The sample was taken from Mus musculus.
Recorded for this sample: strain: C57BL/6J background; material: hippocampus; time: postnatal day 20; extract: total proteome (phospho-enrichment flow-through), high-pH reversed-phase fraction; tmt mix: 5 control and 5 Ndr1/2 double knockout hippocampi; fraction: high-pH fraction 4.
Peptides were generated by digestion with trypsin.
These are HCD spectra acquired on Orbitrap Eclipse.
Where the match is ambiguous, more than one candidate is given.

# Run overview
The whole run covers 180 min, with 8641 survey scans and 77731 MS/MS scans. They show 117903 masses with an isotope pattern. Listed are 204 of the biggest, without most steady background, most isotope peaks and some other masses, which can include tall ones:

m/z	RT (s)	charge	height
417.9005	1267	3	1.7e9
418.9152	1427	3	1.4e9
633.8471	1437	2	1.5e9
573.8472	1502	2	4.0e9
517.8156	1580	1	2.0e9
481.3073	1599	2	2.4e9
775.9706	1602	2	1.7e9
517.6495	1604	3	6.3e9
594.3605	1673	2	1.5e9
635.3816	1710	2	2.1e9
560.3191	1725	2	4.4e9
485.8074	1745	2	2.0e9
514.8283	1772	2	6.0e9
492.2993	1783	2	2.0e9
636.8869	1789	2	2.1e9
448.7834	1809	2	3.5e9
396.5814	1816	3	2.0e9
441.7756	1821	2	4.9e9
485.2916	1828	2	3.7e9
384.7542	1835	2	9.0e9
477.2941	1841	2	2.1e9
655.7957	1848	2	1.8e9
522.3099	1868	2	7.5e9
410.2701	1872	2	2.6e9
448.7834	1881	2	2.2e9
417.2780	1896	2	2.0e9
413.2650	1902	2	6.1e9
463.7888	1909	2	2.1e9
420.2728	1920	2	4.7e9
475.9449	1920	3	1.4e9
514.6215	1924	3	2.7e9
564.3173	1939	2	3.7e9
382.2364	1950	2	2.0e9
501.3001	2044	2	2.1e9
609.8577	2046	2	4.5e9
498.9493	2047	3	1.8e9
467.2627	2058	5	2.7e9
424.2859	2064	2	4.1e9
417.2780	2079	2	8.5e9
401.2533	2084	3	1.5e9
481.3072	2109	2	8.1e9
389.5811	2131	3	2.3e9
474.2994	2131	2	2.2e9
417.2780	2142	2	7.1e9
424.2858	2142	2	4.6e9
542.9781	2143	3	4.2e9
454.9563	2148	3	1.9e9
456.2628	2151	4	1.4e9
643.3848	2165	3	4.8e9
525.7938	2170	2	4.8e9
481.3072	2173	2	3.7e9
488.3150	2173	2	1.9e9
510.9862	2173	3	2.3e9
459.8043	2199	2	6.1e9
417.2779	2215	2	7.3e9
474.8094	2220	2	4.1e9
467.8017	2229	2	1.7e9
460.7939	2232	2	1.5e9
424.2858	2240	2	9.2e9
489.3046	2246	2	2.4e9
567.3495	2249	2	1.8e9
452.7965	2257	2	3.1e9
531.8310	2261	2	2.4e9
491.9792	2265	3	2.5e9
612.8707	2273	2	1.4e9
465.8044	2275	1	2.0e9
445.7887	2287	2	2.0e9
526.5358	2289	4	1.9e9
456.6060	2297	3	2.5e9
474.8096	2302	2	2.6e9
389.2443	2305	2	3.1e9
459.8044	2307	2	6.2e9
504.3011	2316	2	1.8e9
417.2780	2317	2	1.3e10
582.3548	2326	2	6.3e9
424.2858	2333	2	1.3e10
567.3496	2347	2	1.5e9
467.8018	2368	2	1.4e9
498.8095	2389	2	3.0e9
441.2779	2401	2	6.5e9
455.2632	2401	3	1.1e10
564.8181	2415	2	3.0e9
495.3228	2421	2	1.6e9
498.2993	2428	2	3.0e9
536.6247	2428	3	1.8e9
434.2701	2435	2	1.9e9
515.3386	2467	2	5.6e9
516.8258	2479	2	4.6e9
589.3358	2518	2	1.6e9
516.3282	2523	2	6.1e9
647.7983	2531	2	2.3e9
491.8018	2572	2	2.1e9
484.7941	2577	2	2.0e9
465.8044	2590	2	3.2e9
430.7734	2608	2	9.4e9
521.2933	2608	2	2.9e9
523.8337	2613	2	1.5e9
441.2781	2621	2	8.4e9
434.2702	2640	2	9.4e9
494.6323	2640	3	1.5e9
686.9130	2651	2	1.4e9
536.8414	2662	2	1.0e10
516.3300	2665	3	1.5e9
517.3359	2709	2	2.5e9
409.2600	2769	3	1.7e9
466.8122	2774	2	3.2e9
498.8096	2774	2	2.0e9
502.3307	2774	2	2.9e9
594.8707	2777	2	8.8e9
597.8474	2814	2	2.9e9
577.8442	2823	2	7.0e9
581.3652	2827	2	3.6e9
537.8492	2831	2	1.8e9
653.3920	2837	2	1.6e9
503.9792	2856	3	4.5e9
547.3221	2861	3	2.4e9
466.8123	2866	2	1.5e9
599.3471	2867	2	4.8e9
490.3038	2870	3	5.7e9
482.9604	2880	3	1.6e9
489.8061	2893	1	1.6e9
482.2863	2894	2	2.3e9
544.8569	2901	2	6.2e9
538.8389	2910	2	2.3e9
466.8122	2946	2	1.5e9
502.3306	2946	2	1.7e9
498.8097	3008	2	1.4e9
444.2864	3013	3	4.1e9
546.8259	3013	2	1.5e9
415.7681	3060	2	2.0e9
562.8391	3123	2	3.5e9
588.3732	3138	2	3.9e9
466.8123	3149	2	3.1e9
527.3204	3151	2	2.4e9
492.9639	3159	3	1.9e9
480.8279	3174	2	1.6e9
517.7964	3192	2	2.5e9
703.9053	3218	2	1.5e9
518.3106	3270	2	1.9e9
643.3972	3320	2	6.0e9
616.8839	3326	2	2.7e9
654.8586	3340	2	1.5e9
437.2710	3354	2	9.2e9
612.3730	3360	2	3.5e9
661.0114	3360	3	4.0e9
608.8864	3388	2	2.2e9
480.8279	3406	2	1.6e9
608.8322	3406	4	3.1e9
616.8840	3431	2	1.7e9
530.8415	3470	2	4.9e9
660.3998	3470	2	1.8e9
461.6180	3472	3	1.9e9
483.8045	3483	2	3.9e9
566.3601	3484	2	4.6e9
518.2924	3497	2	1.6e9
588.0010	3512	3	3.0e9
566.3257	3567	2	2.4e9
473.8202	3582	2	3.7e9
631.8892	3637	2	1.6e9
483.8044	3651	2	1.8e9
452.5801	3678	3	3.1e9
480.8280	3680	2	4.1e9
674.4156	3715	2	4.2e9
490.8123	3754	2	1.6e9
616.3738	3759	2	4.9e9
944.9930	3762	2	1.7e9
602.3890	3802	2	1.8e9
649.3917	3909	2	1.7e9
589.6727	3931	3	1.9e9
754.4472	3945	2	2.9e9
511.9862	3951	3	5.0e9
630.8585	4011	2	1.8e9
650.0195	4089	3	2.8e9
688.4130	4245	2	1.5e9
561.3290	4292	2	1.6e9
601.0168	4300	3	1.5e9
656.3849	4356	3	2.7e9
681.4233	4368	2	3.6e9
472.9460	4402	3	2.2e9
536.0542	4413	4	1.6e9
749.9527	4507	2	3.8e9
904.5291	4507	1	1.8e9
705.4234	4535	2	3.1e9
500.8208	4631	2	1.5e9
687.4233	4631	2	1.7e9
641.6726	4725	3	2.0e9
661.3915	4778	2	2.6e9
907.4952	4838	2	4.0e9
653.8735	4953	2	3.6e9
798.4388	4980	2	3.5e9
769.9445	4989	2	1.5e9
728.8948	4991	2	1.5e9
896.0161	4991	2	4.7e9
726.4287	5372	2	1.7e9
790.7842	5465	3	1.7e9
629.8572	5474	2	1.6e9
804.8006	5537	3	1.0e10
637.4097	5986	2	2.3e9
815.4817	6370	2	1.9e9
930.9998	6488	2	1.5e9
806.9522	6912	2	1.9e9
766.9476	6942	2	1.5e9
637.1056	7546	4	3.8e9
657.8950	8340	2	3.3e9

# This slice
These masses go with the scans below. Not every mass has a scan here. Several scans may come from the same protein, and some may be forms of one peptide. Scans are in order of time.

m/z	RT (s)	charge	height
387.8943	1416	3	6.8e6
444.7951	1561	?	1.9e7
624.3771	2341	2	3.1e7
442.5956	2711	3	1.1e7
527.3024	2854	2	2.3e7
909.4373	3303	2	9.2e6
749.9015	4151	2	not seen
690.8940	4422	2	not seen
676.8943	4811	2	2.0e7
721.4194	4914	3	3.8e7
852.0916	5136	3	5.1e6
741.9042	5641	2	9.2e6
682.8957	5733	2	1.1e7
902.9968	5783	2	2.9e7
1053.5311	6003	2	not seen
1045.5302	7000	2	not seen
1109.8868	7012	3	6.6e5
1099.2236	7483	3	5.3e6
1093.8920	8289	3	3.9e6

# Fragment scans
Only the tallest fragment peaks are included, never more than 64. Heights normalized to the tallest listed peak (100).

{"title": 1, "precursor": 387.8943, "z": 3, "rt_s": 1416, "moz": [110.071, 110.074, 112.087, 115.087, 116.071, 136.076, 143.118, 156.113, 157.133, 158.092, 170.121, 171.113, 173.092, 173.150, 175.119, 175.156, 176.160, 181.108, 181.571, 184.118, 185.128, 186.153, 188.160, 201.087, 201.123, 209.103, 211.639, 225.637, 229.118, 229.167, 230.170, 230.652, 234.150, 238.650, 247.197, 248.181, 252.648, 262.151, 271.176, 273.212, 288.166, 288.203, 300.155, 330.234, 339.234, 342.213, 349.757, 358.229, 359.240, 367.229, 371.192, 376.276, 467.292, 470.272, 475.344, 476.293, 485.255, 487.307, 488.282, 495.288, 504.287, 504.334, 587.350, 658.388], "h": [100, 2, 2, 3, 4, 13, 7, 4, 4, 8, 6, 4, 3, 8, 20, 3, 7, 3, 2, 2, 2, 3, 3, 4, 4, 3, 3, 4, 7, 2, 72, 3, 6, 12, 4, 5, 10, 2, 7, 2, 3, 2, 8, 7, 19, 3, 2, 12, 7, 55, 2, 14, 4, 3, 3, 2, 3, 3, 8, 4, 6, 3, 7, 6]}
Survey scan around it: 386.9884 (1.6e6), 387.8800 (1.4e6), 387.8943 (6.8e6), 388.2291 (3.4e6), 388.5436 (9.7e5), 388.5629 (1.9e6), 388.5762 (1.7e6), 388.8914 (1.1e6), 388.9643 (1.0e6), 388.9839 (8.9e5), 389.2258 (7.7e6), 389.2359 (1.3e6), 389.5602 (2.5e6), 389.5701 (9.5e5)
Ranking:
1. [TMT6plex]-HHAVEALR: firm
Source protein: Elongation factor 1-delta (Eef1d, A0A0R4J1E2)
What each peak is: [(110.07, "imm(H)"), (112.09, "imm(R-NH3)"), (143.12, "int. AV-CO"), (157.13, "int. AL-CO"), (158.09, "y1-NH3"), (171.11, "int. AV"), (173.09, "int. EA-CO"), (175.12, "y1"), (181.11, "int. HA-CO"), (184.12, "b1^2"), (185.13, "int. AL"), (201.09, "int. EA"), (201.12, "int. VE-CO"), (209.10, "int. HA"), (229.12, "int. VE"), (230.17, "whole tag"), (252.65, "b2^2"), (271.18, "y2-NH3"), (288.17, "b3^2"), (288.20, "y2"), (300.16, "int. AVE"), (339.23, "a1"), (342.21, "y3-NH3"), (359.24, "y3"), (367.23, "b1"), (371.19, "int. AVEA"), (470.27, "y4-H2O"), (476.29, "a2"), (488.28, "y4"), (504.29, "b2"), (587.35, "y5"), (658.39, "y6")]

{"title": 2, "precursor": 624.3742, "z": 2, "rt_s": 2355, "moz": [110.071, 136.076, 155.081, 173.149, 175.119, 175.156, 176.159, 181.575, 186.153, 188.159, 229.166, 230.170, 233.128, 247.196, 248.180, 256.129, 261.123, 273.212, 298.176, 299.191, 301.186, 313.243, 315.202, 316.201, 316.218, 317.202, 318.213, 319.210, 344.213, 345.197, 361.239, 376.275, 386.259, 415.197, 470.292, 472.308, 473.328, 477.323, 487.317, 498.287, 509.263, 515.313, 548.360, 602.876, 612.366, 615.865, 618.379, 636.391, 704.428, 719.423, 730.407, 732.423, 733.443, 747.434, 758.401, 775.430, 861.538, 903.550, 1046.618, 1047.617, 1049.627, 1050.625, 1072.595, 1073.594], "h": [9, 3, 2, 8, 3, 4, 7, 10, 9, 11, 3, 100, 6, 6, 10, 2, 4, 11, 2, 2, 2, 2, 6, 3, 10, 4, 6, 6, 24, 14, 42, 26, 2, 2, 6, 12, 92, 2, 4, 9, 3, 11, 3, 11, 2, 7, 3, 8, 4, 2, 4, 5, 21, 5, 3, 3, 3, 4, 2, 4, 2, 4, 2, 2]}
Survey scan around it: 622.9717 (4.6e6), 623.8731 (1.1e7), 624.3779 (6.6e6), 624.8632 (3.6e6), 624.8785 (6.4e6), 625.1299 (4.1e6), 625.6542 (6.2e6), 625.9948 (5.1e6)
Ranking:
1. [TMT6plex]-DPVAYPK[TMT6plex]: good
Source protein: Transmembrane 6 superfamily member 2 (Tm6sf2, Q8R1J1)
What each peak is: [(136.08, "imm(Y)"), (230.17, "whole tag"), (317.20, "a1"), (345.20, "b1"), (376.28, "y1"), (473.33, "y2"), (615.87, "precursor-NH3^2"), (618.38, "y3-H2O"), (636.39, "y3"), (903.55, "y6")]

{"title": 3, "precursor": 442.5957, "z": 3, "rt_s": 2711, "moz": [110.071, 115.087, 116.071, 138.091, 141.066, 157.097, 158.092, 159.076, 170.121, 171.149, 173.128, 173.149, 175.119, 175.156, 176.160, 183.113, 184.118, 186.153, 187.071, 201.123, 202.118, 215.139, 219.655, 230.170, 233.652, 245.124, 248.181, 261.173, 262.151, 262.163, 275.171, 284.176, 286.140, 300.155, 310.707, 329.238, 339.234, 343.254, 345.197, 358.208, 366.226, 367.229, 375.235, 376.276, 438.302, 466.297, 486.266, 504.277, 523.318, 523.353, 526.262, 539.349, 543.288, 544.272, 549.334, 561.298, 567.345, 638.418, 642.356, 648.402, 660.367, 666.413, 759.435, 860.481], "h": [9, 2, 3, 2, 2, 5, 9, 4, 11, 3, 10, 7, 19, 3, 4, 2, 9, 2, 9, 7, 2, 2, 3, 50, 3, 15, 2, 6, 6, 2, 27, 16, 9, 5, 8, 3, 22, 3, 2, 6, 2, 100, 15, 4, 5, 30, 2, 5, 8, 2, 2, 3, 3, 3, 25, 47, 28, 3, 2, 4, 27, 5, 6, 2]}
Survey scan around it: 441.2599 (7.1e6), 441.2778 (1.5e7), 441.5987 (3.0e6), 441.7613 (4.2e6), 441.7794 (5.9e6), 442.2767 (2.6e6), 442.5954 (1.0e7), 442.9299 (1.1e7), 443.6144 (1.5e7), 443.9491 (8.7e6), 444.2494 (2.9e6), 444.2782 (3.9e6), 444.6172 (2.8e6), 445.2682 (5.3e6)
Ranking:
1. [TMT6plex]-HVTVVGELSR: firm
Source protein: Vacuolar protein sorting-associated protein 45 (Vps45, P97390)
What each peak is: [(110.07, "imm(H)"), (157.10, "int. VG"), (158.09, "y1-NH3"), (159.08, "int. GE-CO"), (173.13, "int. VT-CO"), (175.12, "y1"), (183.11, "int. VT-H2O"), (184.12, "b1^2"), (187.07, "int. GE"), (201.12, "int. VT"), (230.17, "whole tag"), (233.65, "b2^2"), (245.12, "y2-NH3"), (262.15, "y2"), (275.17, "b3-H2O^2"), (284.18, "b3^2"), (286.14, "int. VGE"), (300.16, "int. GEL"), (339.23, "a1"), (358.21, "y3-NH3"), (367.23, "b1"), (375.24, "y3"), (438.30, "a2"), (466.30, "b2"), (486.27, "y4-H2O"), (504.28, "y4"), (539.35, "a3"), (543.29, "y5-H2O"), (544.27, "y5-NH3"), (549.33, "b3-H2O"), (561.30, "y5"), (567.35, "b3"), (638.42, "a4"), (642.36, "y6-H2O"), (648.40, "b4-H2O"), (660.37, "y6"), (666.41, "b4"), (759.44, "y7"), (860.48, "y8")]

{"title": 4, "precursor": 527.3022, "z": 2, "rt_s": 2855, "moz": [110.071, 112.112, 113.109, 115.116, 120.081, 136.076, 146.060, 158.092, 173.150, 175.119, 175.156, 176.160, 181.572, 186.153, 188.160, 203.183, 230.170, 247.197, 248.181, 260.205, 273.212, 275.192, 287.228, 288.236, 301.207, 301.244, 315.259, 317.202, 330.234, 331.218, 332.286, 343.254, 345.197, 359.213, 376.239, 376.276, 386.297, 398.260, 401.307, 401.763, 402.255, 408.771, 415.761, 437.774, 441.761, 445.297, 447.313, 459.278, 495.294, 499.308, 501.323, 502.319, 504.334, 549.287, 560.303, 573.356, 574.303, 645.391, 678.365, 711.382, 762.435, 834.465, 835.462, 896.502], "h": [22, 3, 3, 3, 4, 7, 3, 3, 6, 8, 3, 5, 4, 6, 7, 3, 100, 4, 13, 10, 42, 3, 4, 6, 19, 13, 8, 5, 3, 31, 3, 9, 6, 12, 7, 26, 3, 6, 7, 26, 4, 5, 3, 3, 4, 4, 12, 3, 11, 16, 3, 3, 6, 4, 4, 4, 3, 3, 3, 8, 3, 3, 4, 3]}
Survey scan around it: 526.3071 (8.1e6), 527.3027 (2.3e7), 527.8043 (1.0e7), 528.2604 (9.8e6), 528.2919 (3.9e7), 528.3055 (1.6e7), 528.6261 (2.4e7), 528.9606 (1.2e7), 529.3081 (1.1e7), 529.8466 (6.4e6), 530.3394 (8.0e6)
Ranking: no confident match

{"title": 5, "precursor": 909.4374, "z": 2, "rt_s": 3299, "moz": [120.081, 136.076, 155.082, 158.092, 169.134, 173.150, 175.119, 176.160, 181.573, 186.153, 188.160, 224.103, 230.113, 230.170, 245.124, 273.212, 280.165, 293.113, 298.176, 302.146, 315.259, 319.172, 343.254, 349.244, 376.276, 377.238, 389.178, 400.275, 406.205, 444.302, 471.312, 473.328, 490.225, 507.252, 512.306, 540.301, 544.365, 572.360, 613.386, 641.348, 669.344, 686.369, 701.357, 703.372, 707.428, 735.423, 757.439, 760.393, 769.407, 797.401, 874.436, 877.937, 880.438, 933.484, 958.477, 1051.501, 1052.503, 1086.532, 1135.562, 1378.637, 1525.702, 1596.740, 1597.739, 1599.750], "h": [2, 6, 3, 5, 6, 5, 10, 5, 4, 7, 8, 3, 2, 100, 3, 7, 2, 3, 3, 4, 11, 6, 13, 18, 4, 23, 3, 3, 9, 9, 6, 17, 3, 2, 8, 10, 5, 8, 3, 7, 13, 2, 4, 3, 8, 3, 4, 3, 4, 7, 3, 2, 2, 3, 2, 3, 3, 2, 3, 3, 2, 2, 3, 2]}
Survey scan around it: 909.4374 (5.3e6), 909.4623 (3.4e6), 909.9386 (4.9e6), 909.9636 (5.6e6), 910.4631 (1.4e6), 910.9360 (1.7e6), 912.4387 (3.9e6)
Ranking:
1. [TMT6plex]-FYEQM[Oxidation]NGPVTSGSR: firm
Source protein: Elongation factor 1-delta (Eef1d, A0A0R4J1E2)
What each peak is: [(120.08, "imm(F)"), (136.08, "imm(Y)"), (158.09, "y1-NH3"), (175.12, "y1"), (230.17, "whole tag"), (245.12, "y2-NH3"), (280.17, "int. PVT-H2O"), (298.18, "int. PVT"), (302.15, "y3-NH3"), (319.17, "y3"), (349.24, "a1"), (377.24, "b1"), (389.18, "y4-NH3"), (406.21, "y4"), (490.23, "y5-NH3"), (507.25, "y5"), (512.31, "a2"), (540.30, "b2"), (641.35, "a3"), (669.34, "b3"), (703.37, "y7"), (760.39, "y8"), (769.41, "a4"), (797.40, "b4"), (874.44, "y9"), (880.44, "b5-CH4SO"), (1051.50, "b7-CH4SO"), (1052.50, "b7-CH4SO+i")]

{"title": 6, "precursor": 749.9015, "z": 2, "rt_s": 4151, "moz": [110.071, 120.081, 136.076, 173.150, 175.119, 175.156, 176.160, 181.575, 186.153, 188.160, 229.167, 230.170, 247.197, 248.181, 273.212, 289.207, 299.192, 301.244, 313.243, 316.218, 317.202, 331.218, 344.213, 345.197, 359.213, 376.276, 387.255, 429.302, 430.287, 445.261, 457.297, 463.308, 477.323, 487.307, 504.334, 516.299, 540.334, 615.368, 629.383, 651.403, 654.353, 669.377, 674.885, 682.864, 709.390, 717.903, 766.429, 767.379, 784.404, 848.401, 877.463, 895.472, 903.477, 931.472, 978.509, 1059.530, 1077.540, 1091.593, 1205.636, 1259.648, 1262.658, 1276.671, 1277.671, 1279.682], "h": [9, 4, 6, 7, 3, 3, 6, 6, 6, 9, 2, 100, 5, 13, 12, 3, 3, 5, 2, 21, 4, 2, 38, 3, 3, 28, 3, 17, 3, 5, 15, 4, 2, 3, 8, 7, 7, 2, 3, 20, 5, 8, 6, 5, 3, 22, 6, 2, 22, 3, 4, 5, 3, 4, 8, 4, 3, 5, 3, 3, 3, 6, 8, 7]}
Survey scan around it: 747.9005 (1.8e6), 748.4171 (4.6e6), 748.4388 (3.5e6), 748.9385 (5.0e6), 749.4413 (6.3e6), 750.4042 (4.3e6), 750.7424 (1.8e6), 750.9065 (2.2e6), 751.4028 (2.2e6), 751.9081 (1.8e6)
Ranking:
1. [TMT6plex]-NLM[Oxidation]EDFQK[TMT6plex]: firm
Source protein: Vacuolar protein sorting-associated protein 45 (Vps45, P97390)
What each peak is: [(120.08, "imm(F)"), (230.17, "whole tag"), (316.22, "a1"), (344.21, "b1"), (376.28, "y1"), (429.30, "a2"), (457.30, "b2"), (487.31, "y2-NH3"), (504.33, "y2"), (540.33, "b3-CH4SO"), (651.40, "y3"), (669.38, "b4-CH4SO"), (717.90, "precursor-CH4SO^2"), (766.43, "y4"), (784.40, "b5-CH4SO"), (848.40, "b5"), (877.46, "y5-H2O"), (895.47, "y5"), (931.47, "b6-CH4SO"), (978.51, "y6-CH4SO"), (1059.53, "b7-CH4SO"), (1091.59, "y7-CH4SO")]

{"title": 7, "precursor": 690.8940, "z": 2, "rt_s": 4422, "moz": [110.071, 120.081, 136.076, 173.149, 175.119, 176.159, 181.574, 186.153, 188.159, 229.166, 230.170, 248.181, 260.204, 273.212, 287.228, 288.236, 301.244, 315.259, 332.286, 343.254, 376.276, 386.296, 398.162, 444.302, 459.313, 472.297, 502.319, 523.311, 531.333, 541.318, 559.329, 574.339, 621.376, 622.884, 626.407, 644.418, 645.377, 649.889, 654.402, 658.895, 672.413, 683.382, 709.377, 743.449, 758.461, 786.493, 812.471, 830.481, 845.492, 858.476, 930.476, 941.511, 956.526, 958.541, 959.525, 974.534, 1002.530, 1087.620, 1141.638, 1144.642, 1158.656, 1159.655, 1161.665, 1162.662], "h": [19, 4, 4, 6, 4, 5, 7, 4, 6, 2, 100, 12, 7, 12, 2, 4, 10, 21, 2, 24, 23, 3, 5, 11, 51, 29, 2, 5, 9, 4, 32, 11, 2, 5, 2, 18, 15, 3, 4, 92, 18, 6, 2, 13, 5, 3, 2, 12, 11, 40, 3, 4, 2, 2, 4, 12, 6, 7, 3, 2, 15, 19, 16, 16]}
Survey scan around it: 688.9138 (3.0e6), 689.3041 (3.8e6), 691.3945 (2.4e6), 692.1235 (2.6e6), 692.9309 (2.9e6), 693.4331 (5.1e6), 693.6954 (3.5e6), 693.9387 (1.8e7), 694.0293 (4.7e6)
Ranking:
1. [TMT6plex]-LESIADM[Oxidation]K[TMT6plex]: firm
Source protein: Vacuolar protein sorting-associated protein 45 (Vps45, P97390)
What each peak is: [(230.17, "whole tag"), (315.26, "a1"), (343.25, "b1"), (376.28, "y1"), (444.30, "a2"), (459.31, "y2-CH4SO"), (472.30, "b2"), (523.31, "y2"), (531.33, "a3"), (541.32, "b3-H2O"), (559.33, "b3"), (574.34, "y3-CH4SO"), (644.42, "a4"), (645.38, "y4-CH4SO"), (654.40, "b4-H2O"), (658.90, "precursor-CH4SO^2"), (672.41, "b4"), (709.38, "y4"), (743.45, "b5"), (758.46, "y5-CH4SO"), (830.48, "a6"), (845.49, "y6-CH4SO"), (858.48, "b6"), (941.51, "b7-CH4SO"), (974.53, "y7-CH4SO")]

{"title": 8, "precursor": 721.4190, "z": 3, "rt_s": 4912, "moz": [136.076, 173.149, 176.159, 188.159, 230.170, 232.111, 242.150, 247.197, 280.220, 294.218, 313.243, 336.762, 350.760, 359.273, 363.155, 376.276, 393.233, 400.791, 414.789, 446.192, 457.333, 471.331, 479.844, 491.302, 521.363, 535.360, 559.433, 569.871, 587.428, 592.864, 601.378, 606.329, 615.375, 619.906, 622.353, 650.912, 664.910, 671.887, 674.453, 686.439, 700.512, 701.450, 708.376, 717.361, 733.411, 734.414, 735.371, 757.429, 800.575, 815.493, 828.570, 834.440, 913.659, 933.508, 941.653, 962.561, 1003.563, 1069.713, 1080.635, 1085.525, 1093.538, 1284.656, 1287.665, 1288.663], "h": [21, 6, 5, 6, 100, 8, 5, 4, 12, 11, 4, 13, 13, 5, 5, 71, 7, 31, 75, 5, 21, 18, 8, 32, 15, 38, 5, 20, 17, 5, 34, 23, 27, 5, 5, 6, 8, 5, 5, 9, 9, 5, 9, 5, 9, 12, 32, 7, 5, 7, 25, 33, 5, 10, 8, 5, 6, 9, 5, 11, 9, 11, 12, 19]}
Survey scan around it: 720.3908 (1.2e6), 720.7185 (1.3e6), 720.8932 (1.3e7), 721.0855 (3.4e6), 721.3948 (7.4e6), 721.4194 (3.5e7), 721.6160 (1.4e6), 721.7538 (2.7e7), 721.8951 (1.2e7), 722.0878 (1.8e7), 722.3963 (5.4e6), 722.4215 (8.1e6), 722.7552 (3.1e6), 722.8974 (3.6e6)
Ranking:
1. [TMT6plex]-K[TMT6plex]LQIQC[Carbamidomethyl]VVEDDK[TMT6plex]: firm
Source protein: Elongation factor 1-delta (Eef1d, A0A0R4J1E2) (or a close relative)
What each peak is: [(230.17, "whole tag"), (242.15, "int. LQ"), (294.22, "b1^2"), (350.76, "b2^2"), (376.28, "y1"), (414.79, "b3^2"), (471.33, "b4^2"), (491.30, "y2"), (535.36, "b5^2"), (559.43, "a1"), (587.43, "b1"), (606.33, "y3"), (615.38, "b6^2"), (664.91, "b7^2"), (700.51, "b2"), (717.36, "y4-H2O"), (735.37, "y4"), (800.58, "a3"), (828.57, "b3"), (834.44, "y5"), (913.66, "a4"), (933.51, "y6"), (941.65, "b4"), (1069.71, "b5"), (1093.54, "y7")]

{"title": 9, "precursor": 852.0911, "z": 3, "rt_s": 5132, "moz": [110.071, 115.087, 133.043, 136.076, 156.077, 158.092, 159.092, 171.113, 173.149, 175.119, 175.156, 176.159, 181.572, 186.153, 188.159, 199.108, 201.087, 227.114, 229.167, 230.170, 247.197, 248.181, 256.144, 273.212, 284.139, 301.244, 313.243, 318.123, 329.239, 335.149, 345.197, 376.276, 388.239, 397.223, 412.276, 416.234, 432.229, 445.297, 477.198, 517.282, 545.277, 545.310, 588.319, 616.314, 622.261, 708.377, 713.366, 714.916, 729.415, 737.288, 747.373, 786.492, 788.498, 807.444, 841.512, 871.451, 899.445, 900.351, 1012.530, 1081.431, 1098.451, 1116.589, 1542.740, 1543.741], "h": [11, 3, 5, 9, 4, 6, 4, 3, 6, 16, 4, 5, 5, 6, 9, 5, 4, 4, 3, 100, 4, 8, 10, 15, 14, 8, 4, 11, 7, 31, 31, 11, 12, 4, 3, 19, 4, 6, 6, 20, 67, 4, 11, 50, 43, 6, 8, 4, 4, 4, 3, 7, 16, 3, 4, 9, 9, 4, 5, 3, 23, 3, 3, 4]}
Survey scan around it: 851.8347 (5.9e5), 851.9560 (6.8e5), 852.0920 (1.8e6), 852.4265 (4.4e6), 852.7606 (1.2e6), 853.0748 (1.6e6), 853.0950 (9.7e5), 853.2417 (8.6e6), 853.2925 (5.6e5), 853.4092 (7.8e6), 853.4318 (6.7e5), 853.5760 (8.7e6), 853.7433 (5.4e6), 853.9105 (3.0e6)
Ranking:
1. [TMT6plex]-DAEAPWLSK[TMT6plex]PTYDSAEC[Carbamidomethyl]R: firm
Source protein: Elongation factor 1-delta (Eef1d, A0A0R4J1E2)
What each peak is: [(133.04, "imm(C(cam))"), (136.08, "imm(Y)"), (158.09, "y1-NH3"), (159.09, "imm(W)"), (171.11, "int. PT-CO"), (175.12, "y1"), (199.11, "int. PT"), (201.09, "int. AE"), (230.17, "whole tag"), (256.14, "int. PW-CO"), (284.14, "int. PW"), (318.12, "y2-NH3"), (335.15, "y2"), (345.20, "b1"), (388.24, "a2"), (397.22, "int. PWL"), (416.23, "b2"), (445.30, "int. SK[TMT6plex]"), (477.20, "int. PTYD"), (517.28, "a3"), (545.28, "b3"), (588.32, "a4"), (616.31, "b4"), (622.26, "y5"), (713.37, "b5"), (737.29, "y6"), (841.51, "int. PWLSK[TMT6plex]"), (871.45, "a6"), (899.45, "b6"), (900.35, "y7"), (1012.53, "b7"), (1081.43, "y9-NH3"), (1098.45, "y9"), (1542.74, "y11"), (1543.74, "y11+i")]

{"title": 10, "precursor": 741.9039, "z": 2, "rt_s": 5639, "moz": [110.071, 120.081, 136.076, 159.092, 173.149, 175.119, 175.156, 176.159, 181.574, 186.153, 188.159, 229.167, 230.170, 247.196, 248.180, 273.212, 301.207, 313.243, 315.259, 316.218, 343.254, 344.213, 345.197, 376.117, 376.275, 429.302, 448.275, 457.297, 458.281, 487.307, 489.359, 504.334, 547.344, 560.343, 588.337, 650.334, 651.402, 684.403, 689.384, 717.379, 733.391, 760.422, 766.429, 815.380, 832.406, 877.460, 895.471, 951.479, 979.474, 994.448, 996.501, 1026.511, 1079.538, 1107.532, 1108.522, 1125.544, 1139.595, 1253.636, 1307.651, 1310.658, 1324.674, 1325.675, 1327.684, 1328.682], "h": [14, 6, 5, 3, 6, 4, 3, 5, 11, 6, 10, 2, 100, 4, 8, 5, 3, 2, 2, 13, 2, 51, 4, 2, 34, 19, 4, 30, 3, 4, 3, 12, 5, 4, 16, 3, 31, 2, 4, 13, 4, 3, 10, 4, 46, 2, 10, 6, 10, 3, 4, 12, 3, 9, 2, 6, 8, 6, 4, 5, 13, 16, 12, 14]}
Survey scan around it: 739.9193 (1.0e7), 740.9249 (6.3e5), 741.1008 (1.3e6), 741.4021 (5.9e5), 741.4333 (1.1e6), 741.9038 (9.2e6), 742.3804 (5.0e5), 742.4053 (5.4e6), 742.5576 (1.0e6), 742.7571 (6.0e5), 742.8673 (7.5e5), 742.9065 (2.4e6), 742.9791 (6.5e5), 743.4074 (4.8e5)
Compared with scan 6, the neutral mass is about 16.00 Da lighter. Shared peaks include that scan's b1, b2, y1, y2, y3, y4 and y5. Moved by the same mass: that scan's b5 to 832.41.
Ranking:
1. [TMT6plex]-NLMEDFQK[TMT6plex]: firm
Source protein: Vacuolar protein sorting-associated protein 45 (Vps45, P97390)
What each peak is: [(120.08, "imm(F)"), (230.17, "whole tag"), (316.22, "a1"), (344.21, "b1"), (376.12, "int. MED"), (376.28, "y1"), (429.30, "a2"), (457.30, "b2"), (487.31, "y2-NH3"), (504.33, "y2"), (560.34, "a3"), (588.34, "b3"), (651.40, "y3"), (689.38, "a4"), (717.38, "b4"), (733.39, "precursor-NH3^2"), (766.43, "y4"), (815.38, "b5-NH3"), (832.41, "b5"), (877.46, "y5-H2O"), (895.47, "y5"), (951.48, "a6"), (979.47, "b6"), (1026.51, "y6"), (1079.54, "a7"), (1107.53, "b7"), (1139.60, "y7")]

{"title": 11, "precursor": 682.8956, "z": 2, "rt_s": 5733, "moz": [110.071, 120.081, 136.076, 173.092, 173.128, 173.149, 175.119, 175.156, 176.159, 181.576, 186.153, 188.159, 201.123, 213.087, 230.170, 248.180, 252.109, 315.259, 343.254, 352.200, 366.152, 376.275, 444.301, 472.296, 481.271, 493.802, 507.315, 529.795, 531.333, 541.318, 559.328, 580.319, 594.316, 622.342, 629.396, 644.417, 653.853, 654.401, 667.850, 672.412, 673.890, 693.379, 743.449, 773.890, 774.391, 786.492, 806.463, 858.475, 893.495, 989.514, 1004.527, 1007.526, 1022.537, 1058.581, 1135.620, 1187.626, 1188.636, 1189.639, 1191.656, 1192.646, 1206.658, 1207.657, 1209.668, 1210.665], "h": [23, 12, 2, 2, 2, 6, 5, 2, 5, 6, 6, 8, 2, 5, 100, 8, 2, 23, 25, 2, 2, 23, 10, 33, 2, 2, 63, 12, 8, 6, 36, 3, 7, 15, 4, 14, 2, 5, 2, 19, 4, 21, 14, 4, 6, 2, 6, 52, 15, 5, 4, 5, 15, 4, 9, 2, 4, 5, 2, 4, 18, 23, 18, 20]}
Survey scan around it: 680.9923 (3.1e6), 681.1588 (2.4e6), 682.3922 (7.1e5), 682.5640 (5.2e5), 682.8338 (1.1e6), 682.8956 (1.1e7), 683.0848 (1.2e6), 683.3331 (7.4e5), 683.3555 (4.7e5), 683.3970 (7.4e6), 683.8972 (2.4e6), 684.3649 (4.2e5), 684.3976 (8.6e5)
Against scan 7, the neutral mass is about 16.00 Da lighter. Shared peaks include that scan's b1, b2, b3, b4, b5, b6 and y1. Shifted by that mass: that scan's y2 to 507.32, y4 to 693.38.
Ranking:
1. [TMT6plex]-LESIADMK[TMT6plex]: firm
Source protein: Vacuolar protein sorting-associated protein 45 (Vps45, P97390)
What each peak is: [(173.13, "int. SI-CO"), (201.12, "int. SI"), (230.17, "whole tag"), (315.26, "a1"), (343.25, "b1"), (376.28, "y1"), (444.30, "a2"), (472.30, "b2"), (507.32, "y2"), (531.33, "a3"), (541.32, "b3-H2O"), (559.33, "b3"), (622.34, "y3"), (644.42, "a4"), (654.40, "b4-H2O"), (672.41, "b4"), (673.89, "precursor-H2O^2"), (693.38, "y4"), (743.45, "b5"), (806.46, "y5"), (858.48, "b6"), (893.50, "y6"), (989.51, "b7"), (1004.53, "y7-H2O"), (1022.54, "y7")]

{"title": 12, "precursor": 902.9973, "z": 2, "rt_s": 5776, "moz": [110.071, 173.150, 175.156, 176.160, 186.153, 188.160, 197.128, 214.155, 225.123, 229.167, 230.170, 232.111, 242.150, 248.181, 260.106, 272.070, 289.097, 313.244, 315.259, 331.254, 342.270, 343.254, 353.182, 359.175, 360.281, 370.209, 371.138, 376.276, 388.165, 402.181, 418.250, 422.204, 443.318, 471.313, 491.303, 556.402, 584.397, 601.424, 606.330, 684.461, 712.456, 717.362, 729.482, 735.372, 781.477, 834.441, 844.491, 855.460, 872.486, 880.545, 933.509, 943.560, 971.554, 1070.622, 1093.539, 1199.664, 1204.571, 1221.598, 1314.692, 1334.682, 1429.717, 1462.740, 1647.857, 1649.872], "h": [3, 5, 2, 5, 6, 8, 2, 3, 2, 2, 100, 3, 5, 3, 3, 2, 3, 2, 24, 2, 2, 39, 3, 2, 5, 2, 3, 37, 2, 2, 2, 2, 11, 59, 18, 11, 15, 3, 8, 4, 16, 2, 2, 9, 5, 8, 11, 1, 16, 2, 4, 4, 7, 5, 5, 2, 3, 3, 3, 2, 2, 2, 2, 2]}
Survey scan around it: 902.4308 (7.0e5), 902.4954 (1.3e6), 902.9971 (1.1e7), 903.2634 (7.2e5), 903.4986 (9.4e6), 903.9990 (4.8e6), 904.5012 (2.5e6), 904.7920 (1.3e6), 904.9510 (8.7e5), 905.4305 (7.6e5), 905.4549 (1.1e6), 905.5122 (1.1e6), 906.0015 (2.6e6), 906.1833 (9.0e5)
Against scan 8, this peptide measures about 357.26 Da lighter. Recurring here: that scan's y1, y2, y3, y4, y5, y6 and y7. Moved by the same mass: that scan's b2 to 343.25 (b1 here), b3 to 471.31 (b2 here), b4 to 584.40 (b3 here), b5 to 712.46 (b4 here).
Ranking:
1. [TMT6plex]-LQIQC[Carbamidomethyl]VVEDDK[TMT6plex]: firm
Source protein: Elongation factor 1-delta (Eef1d, A0A0R4J1E2) (or a close relative)
What each peak is: [(214.16, "int. QI-CO"), (230.17, "whole tag"), (232.11, "int. C[Carbamidomethyl]V-CO"), (242.15, "int. QI"), (260.11, "int. C[Carbamidomethyl]V"), (289.10, "int. QC[Carbamidomethyl]"), (315.26, "a1"), (343.25, "b1"), (359.18, "int. C[Carbamidomethyl]VV"), (370.21, "int. QIQ"), (376.28, "y1"), (388.17, "int. QC[Carbamidomethyl]V"), (402.18, "int. IQC[Carbamidomethyl]"), (443.32, "a2"), (471.31, "b2"), (491.30, "y2"), (556.40, "a3"), (584.40, "b3"), (606.33, "y3"), (684.46, "a4"), (712.46, "b4"), (717.36, "y4-H2O"), (735.37, "y4"), (834.44, "y5"), (844.49, "a5"), (855.46, "b5-NH3"), (872.49, "b5"), (933.51, "y6"), (943.56, "a6"), (971.55, "b6"), (1070.62, "b7"), (1093.54, "y7"), (1199.66, "b8"), (1204.57, "y8-NH3"), (1221.60, "y8"), (1314.69, "b9"), (1334.68, "y9"), (1429.72, "b10"), (1462.74, "y10")]

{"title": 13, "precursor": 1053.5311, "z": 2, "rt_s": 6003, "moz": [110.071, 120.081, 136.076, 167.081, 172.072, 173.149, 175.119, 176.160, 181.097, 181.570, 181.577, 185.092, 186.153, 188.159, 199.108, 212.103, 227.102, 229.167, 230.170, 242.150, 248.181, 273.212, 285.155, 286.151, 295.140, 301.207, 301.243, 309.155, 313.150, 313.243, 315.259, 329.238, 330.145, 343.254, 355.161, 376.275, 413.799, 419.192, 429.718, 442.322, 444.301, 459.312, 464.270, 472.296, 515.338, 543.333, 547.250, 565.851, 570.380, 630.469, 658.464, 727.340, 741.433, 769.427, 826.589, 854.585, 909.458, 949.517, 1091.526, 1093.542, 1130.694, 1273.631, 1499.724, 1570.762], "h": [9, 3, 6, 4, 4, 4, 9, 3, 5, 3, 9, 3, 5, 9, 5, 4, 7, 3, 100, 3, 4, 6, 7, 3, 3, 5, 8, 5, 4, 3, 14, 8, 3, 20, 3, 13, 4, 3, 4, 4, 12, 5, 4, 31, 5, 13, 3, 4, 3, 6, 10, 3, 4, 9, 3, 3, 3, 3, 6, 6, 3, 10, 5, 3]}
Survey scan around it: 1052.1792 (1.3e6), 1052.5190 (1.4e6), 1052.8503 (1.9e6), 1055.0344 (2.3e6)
Ranking:
1. [TMT6plex]-LEAPEPM[Oxidation]PSYAQMLQR: good
Source protein: Ceramide synthase 1 (Cers1, P27545)
What each peak is: [(136.08, "imm(Y)"), (175.12, "y1"), (230.17, "whole tag"), (286.15, "y2-NH3"), (315.26, "a1"), (343.25, "b1"), (419.19, "int. PSYA"), (444.30, "a2"), (472.30, "b2"), (515.34, "a3"), (543.33, "b3"), (547.25, "int. PSYAQ"), (741.43, "a5"), (769.43, "b5"), (909.46, "y7"), (949.52, "b7-CH4SO"), (1093.54, "y9"), (1273.63, "y11-CH4SO"), (1499.72, "y13-CH4SO"), (1570.76, "y14-CH4SO")]

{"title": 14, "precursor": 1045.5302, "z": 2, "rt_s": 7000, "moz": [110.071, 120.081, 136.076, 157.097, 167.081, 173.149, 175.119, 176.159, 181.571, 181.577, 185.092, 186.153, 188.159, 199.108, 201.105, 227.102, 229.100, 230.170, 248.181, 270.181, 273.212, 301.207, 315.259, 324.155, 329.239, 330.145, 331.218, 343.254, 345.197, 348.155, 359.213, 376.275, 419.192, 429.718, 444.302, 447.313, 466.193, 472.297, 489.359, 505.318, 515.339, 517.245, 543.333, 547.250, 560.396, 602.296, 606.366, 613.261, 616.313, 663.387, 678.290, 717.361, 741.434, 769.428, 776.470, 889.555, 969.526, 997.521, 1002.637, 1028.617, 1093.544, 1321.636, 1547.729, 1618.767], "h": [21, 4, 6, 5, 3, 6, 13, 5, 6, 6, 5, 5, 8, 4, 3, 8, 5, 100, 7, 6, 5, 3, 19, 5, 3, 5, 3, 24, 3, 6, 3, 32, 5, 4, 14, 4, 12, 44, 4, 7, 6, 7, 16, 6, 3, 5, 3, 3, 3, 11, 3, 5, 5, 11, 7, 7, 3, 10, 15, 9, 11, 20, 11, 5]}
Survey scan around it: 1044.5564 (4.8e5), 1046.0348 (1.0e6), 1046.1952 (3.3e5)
Compared with scan 13, this peptide measures about 16.00 Da lighter. The peaks in common include that scan's b1, b2, b3, b5, y1 and y9.
Ranking:
1. [TMT6plex]-LEAPEPMPSYAQMLQR: good
Source protein: Ceramide synthase 1 (Cers1, P27545)
What each peak is: [(136.08, "imm(Y)"), (175.12, "y1"), (230.17, "whole tag"), (315.26, "a1"), (324.16, "int. PEP"), (330.15, "int. PSY-H2O"), (343.25, "b1"), (348.16, "int. PSY"), (419.19, "int. PSYA"), (444.30, "a2"), (472.30, "b2"), (515.34, "a3"), (543.33, "b3"), (547.25, "int. PSYAQ"), (678.29, "int. PSYAQM"), (741.43, "a5"), (769.43, "b5"), (969.53, "a7"), (997.52, "b7"), (1093.54, "y9"), (1321.64, "y11"), (1547.73, "y13"), (1618.77, "y14")]

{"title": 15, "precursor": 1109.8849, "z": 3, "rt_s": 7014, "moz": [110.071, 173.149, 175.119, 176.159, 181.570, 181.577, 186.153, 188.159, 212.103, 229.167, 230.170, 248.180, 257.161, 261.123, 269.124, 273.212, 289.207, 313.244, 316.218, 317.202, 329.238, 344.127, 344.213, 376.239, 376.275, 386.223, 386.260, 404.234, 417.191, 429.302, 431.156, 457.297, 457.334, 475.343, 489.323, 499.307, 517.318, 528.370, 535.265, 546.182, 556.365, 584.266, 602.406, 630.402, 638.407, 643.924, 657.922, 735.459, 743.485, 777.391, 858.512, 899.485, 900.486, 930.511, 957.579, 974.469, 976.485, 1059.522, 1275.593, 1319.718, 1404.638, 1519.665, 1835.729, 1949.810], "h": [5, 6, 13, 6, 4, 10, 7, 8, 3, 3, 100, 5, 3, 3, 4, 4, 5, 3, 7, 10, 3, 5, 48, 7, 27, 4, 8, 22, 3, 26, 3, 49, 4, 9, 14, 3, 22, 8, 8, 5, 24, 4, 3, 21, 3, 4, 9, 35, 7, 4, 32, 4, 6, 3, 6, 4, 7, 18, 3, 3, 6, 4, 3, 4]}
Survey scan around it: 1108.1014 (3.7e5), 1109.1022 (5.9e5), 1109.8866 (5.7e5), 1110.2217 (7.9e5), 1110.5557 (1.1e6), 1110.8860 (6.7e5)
Ranking:
1. [TMT6plex]-SSILLDVK[TMT6plex]PW[Dioxidation]DDETDM[Oxidation]AQLETC[Carbamidomethyl]VR: good
Source protein: Elongation factor 1-delta (Eef1d, A0A0R4J1E2)
What each peak is: [(175.12, "y1"), (230.17, "whole tag"), (257.16, "y2-NH3"), (289.21, "a1"), (317.20, "b1"), (376.24, "a2"), (386.22, "b2-H2O"), (404.23, "b2"), (417.19, "y3-NH3"), (431.16, "int. PW[Dioxidation]D"), (489.32, "a3"), (499.31, "b3-H2O"), (517.32, "b3"), (535.27, "y4"), (546.18, "int. PW[Dioxidation]DD"), (602.41, "a4"), (630.40, "b4"), (657.92, "b8^2"), (743.49, "b5"), (777.39, "y6"), (858.51, "b6"), (930.51, "b12^2"), (957.58, "b7"), (976.49, "y8"), (1059.52, "y9-CH4SO"), (1275.59, "y11-CH4SO"), (1404.64, "y12-CH4SO"), (1519.67, "y13-CH4SO"), (1949.81, "y16-CH4SO")]

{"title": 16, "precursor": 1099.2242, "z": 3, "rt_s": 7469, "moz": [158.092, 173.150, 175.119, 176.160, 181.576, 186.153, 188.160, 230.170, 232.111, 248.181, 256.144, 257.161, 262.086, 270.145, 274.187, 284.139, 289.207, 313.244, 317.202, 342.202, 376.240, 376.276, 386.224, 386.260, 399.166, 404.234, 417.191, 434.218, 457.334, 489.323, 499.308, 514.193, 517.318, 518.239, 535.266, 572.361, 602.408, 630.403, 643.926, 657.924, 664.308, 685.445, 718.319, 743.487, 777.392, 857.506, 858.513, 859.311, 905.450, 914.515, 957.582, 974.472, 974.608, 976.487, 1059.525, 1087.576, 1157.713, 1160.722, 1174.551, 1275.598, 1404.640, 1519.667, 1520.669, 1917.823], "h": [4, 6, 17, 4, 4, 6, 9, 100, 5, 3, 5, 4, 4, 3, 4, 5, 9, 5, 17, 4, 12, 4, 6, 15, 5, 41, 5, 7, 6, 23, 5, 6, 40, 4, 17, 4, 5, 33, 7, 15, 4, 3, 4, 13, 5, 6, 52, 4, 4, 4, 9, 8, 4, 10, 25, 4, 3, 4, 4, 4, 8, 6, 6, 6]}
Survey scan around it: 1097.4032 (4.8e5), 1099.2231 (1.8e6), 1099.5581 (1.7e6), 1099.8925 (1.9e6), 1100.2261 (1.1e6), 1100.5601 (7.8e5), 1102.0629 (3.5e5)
Relative to scan 15, this peptide measures about 31.98 Da lighter. The peaks in common include that scan's b5, b6, b7, b8^2, y1, y4, y6 and y8. Shifted by that mass, divided by the ion's charge: scan 15's b12^2 to 914.52.
Ranking:
1. [TMT6plex]-SSILLDVK[TMT6plex]PWDDETDM[Oxidation]AQLETC[Carbamidomethyl]VR: firm
Source protein: Elongation factor 1-delta (Eef1d, A0A0R4J1E2)
What each peak is: [(158.09, "y1-NH3"), (175.12, "y1"), (230.17, "whole tag"), (256.14, "int. PW-CO"), (257.16, "y2-NH3"), (262.09, "int. TC[Carbamidomethyl]"), (274.19, "y2"), (284.14, "int. PW"), (289.21, "a1"), (317.20, "b1"), (342.20, "int. LLD"), (376.24, "a2"), (386.22, "b2-H2O"), (399.17, "int. PWD"), (404.23, "b2"), (417.19, "y3-NH3"), (434.22, "y3"), (457.33, "int. VK[TMT6plex]"), (489.32, "a3"), (499.31, "b3-H2O"), (514.19, "int. PWDD"), (517.32, "b3"), (518.24, "y4-NH3"), (535.27, "y4"), (572.36, "int. DVK[TMT6plex]"), (602.41, "a4"), (630.40, "b4"), (657.92, "b8^2"), (664.31, "y5"), (685.45, "int. LDVK[TMT6plex]"), (743.49, "b5"), (777.39, "y6"), (858.51, "b6"), (905.45, "y7"), (914.52, "b12^2"), (957.58, "b7"), (976.49, "y8"), (1059.53, "y9-CH4SO"), (1174.55, "y10-CH4SO"), (1275.60, "y11-CH4SO"), (1404.64, "y12-CH4SO"), (1519.67, "y13-CH4SO"), (1520.67, "y13-CH4SO+i"), (1917.82, "y16-CH4SO")]

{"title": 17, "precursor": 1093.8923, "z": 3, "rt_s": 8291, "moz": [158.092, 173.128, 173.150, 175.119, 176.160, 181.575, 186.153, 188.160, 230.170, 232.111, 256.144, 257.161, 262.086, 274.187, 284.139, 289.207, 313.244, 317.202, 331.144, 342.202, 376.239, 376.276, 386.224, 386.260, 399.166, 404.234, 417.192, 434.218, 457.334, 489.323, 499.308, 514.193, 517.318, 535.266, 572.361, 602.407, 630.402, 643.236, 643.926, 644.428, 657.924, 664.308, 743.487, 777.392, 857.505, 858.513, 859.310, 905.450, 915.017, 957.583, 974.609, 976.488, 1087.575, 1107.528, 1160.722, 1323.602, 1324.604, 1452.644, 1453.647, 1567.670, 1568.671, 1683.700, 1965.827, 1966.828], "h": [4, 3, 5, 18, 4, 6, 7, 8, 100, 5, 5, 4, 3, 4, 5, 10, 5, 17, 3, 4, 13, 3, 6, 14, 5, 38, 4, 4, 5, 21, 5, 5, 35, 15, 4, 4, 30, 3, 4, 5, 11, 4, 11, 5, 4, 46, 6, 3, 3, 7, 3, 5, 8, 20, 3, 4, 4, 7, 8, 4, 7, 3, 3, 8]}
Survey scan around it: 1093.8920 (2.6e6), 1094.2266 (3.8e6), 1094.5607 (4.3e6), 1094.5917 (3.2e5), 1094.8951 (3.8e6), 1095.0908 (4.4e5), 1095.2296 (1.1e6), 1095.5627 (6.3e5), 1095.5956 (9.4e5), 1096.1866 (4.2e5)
Relative to scan 16, the neutral mass is about 16.00 Da lighter. The peaks in common include scan 16's y1, y2, y3, y4, y5, y6, y7 and y8.
Ranking:
1. [TMT6plex]-SSILLDVK[TMT6plex]PWDDETDMAQLETC[Carbamidomethyl]VR: firm
Source protein: Elongation factor 1-delta (Eef1d, A0A0R4J1E2)
What each peak is: [(158.09, "y1-NH3"), (175.12, "y1"), (230.17, "whole tag"), (256.14, "int. PW-CO"), (257.16, "y2-NH3"), (262.09, "int. TC[Carbamidomethyl]"), (274.19, "y2"), (284.14, "int. PW"), (289.21, "a1"), (317.20, "b1"), (331.14, "int. MAQ"), (342.20, "int. LLD"), (376.24, "a2"), (386.22, "b2-H2O"), (399.17, "int. PWD"), (404.23, "b2"), (417.19, "y3-NH3"), (434.22, "y3"), (457.33, "int. VK[TMT6plex]"), (489.32, "a3"), (499.31, "b3-H2O"), (514.19, "int. PWDD"), (517.32, "b3"), (535.27, "y4"), (572.36, "int. DVK[TMT6plex]"), (602.41, "a4"), (630.40, "b4"), (643.24, "int. PWDDE"), (657.92, "b8^2"), (664.31, "y5"), (743.49, "b5"), (777.39, "y6"), (858.51, "b6"), (905.45, "y7"), (957.58, "b7"), (976.49, "y8"), (1107.53, "y9"), (1323.60, "y11"), (1324.60, "y11+i"), (1452.64, "y12"), (1453.65, "y12+i"), (1567.67, "y13"), (1568.67, "y13+i"), (1965.83, "y16")]

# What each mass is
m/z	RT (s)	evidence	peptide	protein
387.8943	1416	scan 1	[TMT6plex]-HHAVEALR	Eef1d
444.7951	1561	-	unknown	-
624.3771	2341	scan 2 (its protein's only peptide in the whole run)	[TMT6plex]-DPVAYPK[TMT6plex]	Tm6sf2 (rests on one peptide)
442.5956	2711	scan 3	[TMT6plex]-HVTVVGELSR	Vps45
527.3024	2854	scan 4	unknown	-
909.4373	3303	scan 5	[TMT6plex]-FYEQM[Oxidation]NGPVTSGSR	Eef1d
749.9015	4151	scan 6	[TMT6plex]-NLM[Oxidation]EDFQK[TMT6plex]	Vps45
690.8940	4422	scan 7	[TMT6plex]-LESIADM[Oxidation]K[TMT6plex]	Vps45
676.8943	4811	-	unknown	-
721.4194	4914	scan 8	[TMT6plex]-K[TMT6plex]LQIQC[Carbamidomethyl]VVEDDK[TMT6plex]	Eef1d (or a close relative)
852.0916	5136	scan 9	[TMT6plex]-DAEAPWLSK[TMT6plex]PTYDSAEC[Carbamidomethyl]R	Eef1d
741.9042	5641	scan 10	[TMT6plex]-NLMEDFQK[TMT6plex]	Vps45
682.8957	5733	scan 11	[TMT6plex]-LESIADMK[TMT6plex]	Vps45
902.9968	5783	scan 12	[TMT6plex]-LQIQC[Carbamidomethyl]VVEDDK[TMT6plex]	Eef1d (or a close relative)
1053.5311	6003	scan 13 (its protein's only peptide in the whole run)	[TMT6plex]-LEAPEPM[Oxidation]PSYAQMLQR	Cers1 (rests on one peptide)
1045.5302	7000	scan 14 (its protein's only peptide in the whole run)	[TMT6plex]-LEAPEPMPSYAQMLQR	Cers1 (rests on one peptide)
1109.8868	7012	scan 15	[TMT6plex]-SSILLDVK[TMT6plex]PW[Dioxidation]DDETDM[Oxidation]AQLETC[Carbamidomethyl]VR	Eef1d
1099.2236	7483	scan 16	[TMT6plex]-SSILLDVK[TMT6plex]PWDDETDM[Oxidation]AQLETC[Carbamidomethyl]VR	Eef1d
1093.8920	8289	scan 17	[TMT6plex]-SSILLDVK[TMT6plex]PWDDETDMAQLETC[Carbamidomethyl]VR	Eef1d

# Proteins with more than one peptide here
- Scans 1, 5, 8, 9, 12, 15, 16 and 17: 6 peptides of Elongation factor 1-delta (Eef1d, A0A0R4J1E2). These scans cover residues 324-349, 404-417, 575-598 and 621-632 of its 660 residues. 2 of the peptides could also come from a close relative.
- Scans 3, 6, 7, 10 and 11: 3 peptides of Vacuolar protein sorting-associated protein 45 (Vps45, P97390). These scans cover residues 289-296, 305-312 and 331-340 of its 570 residues.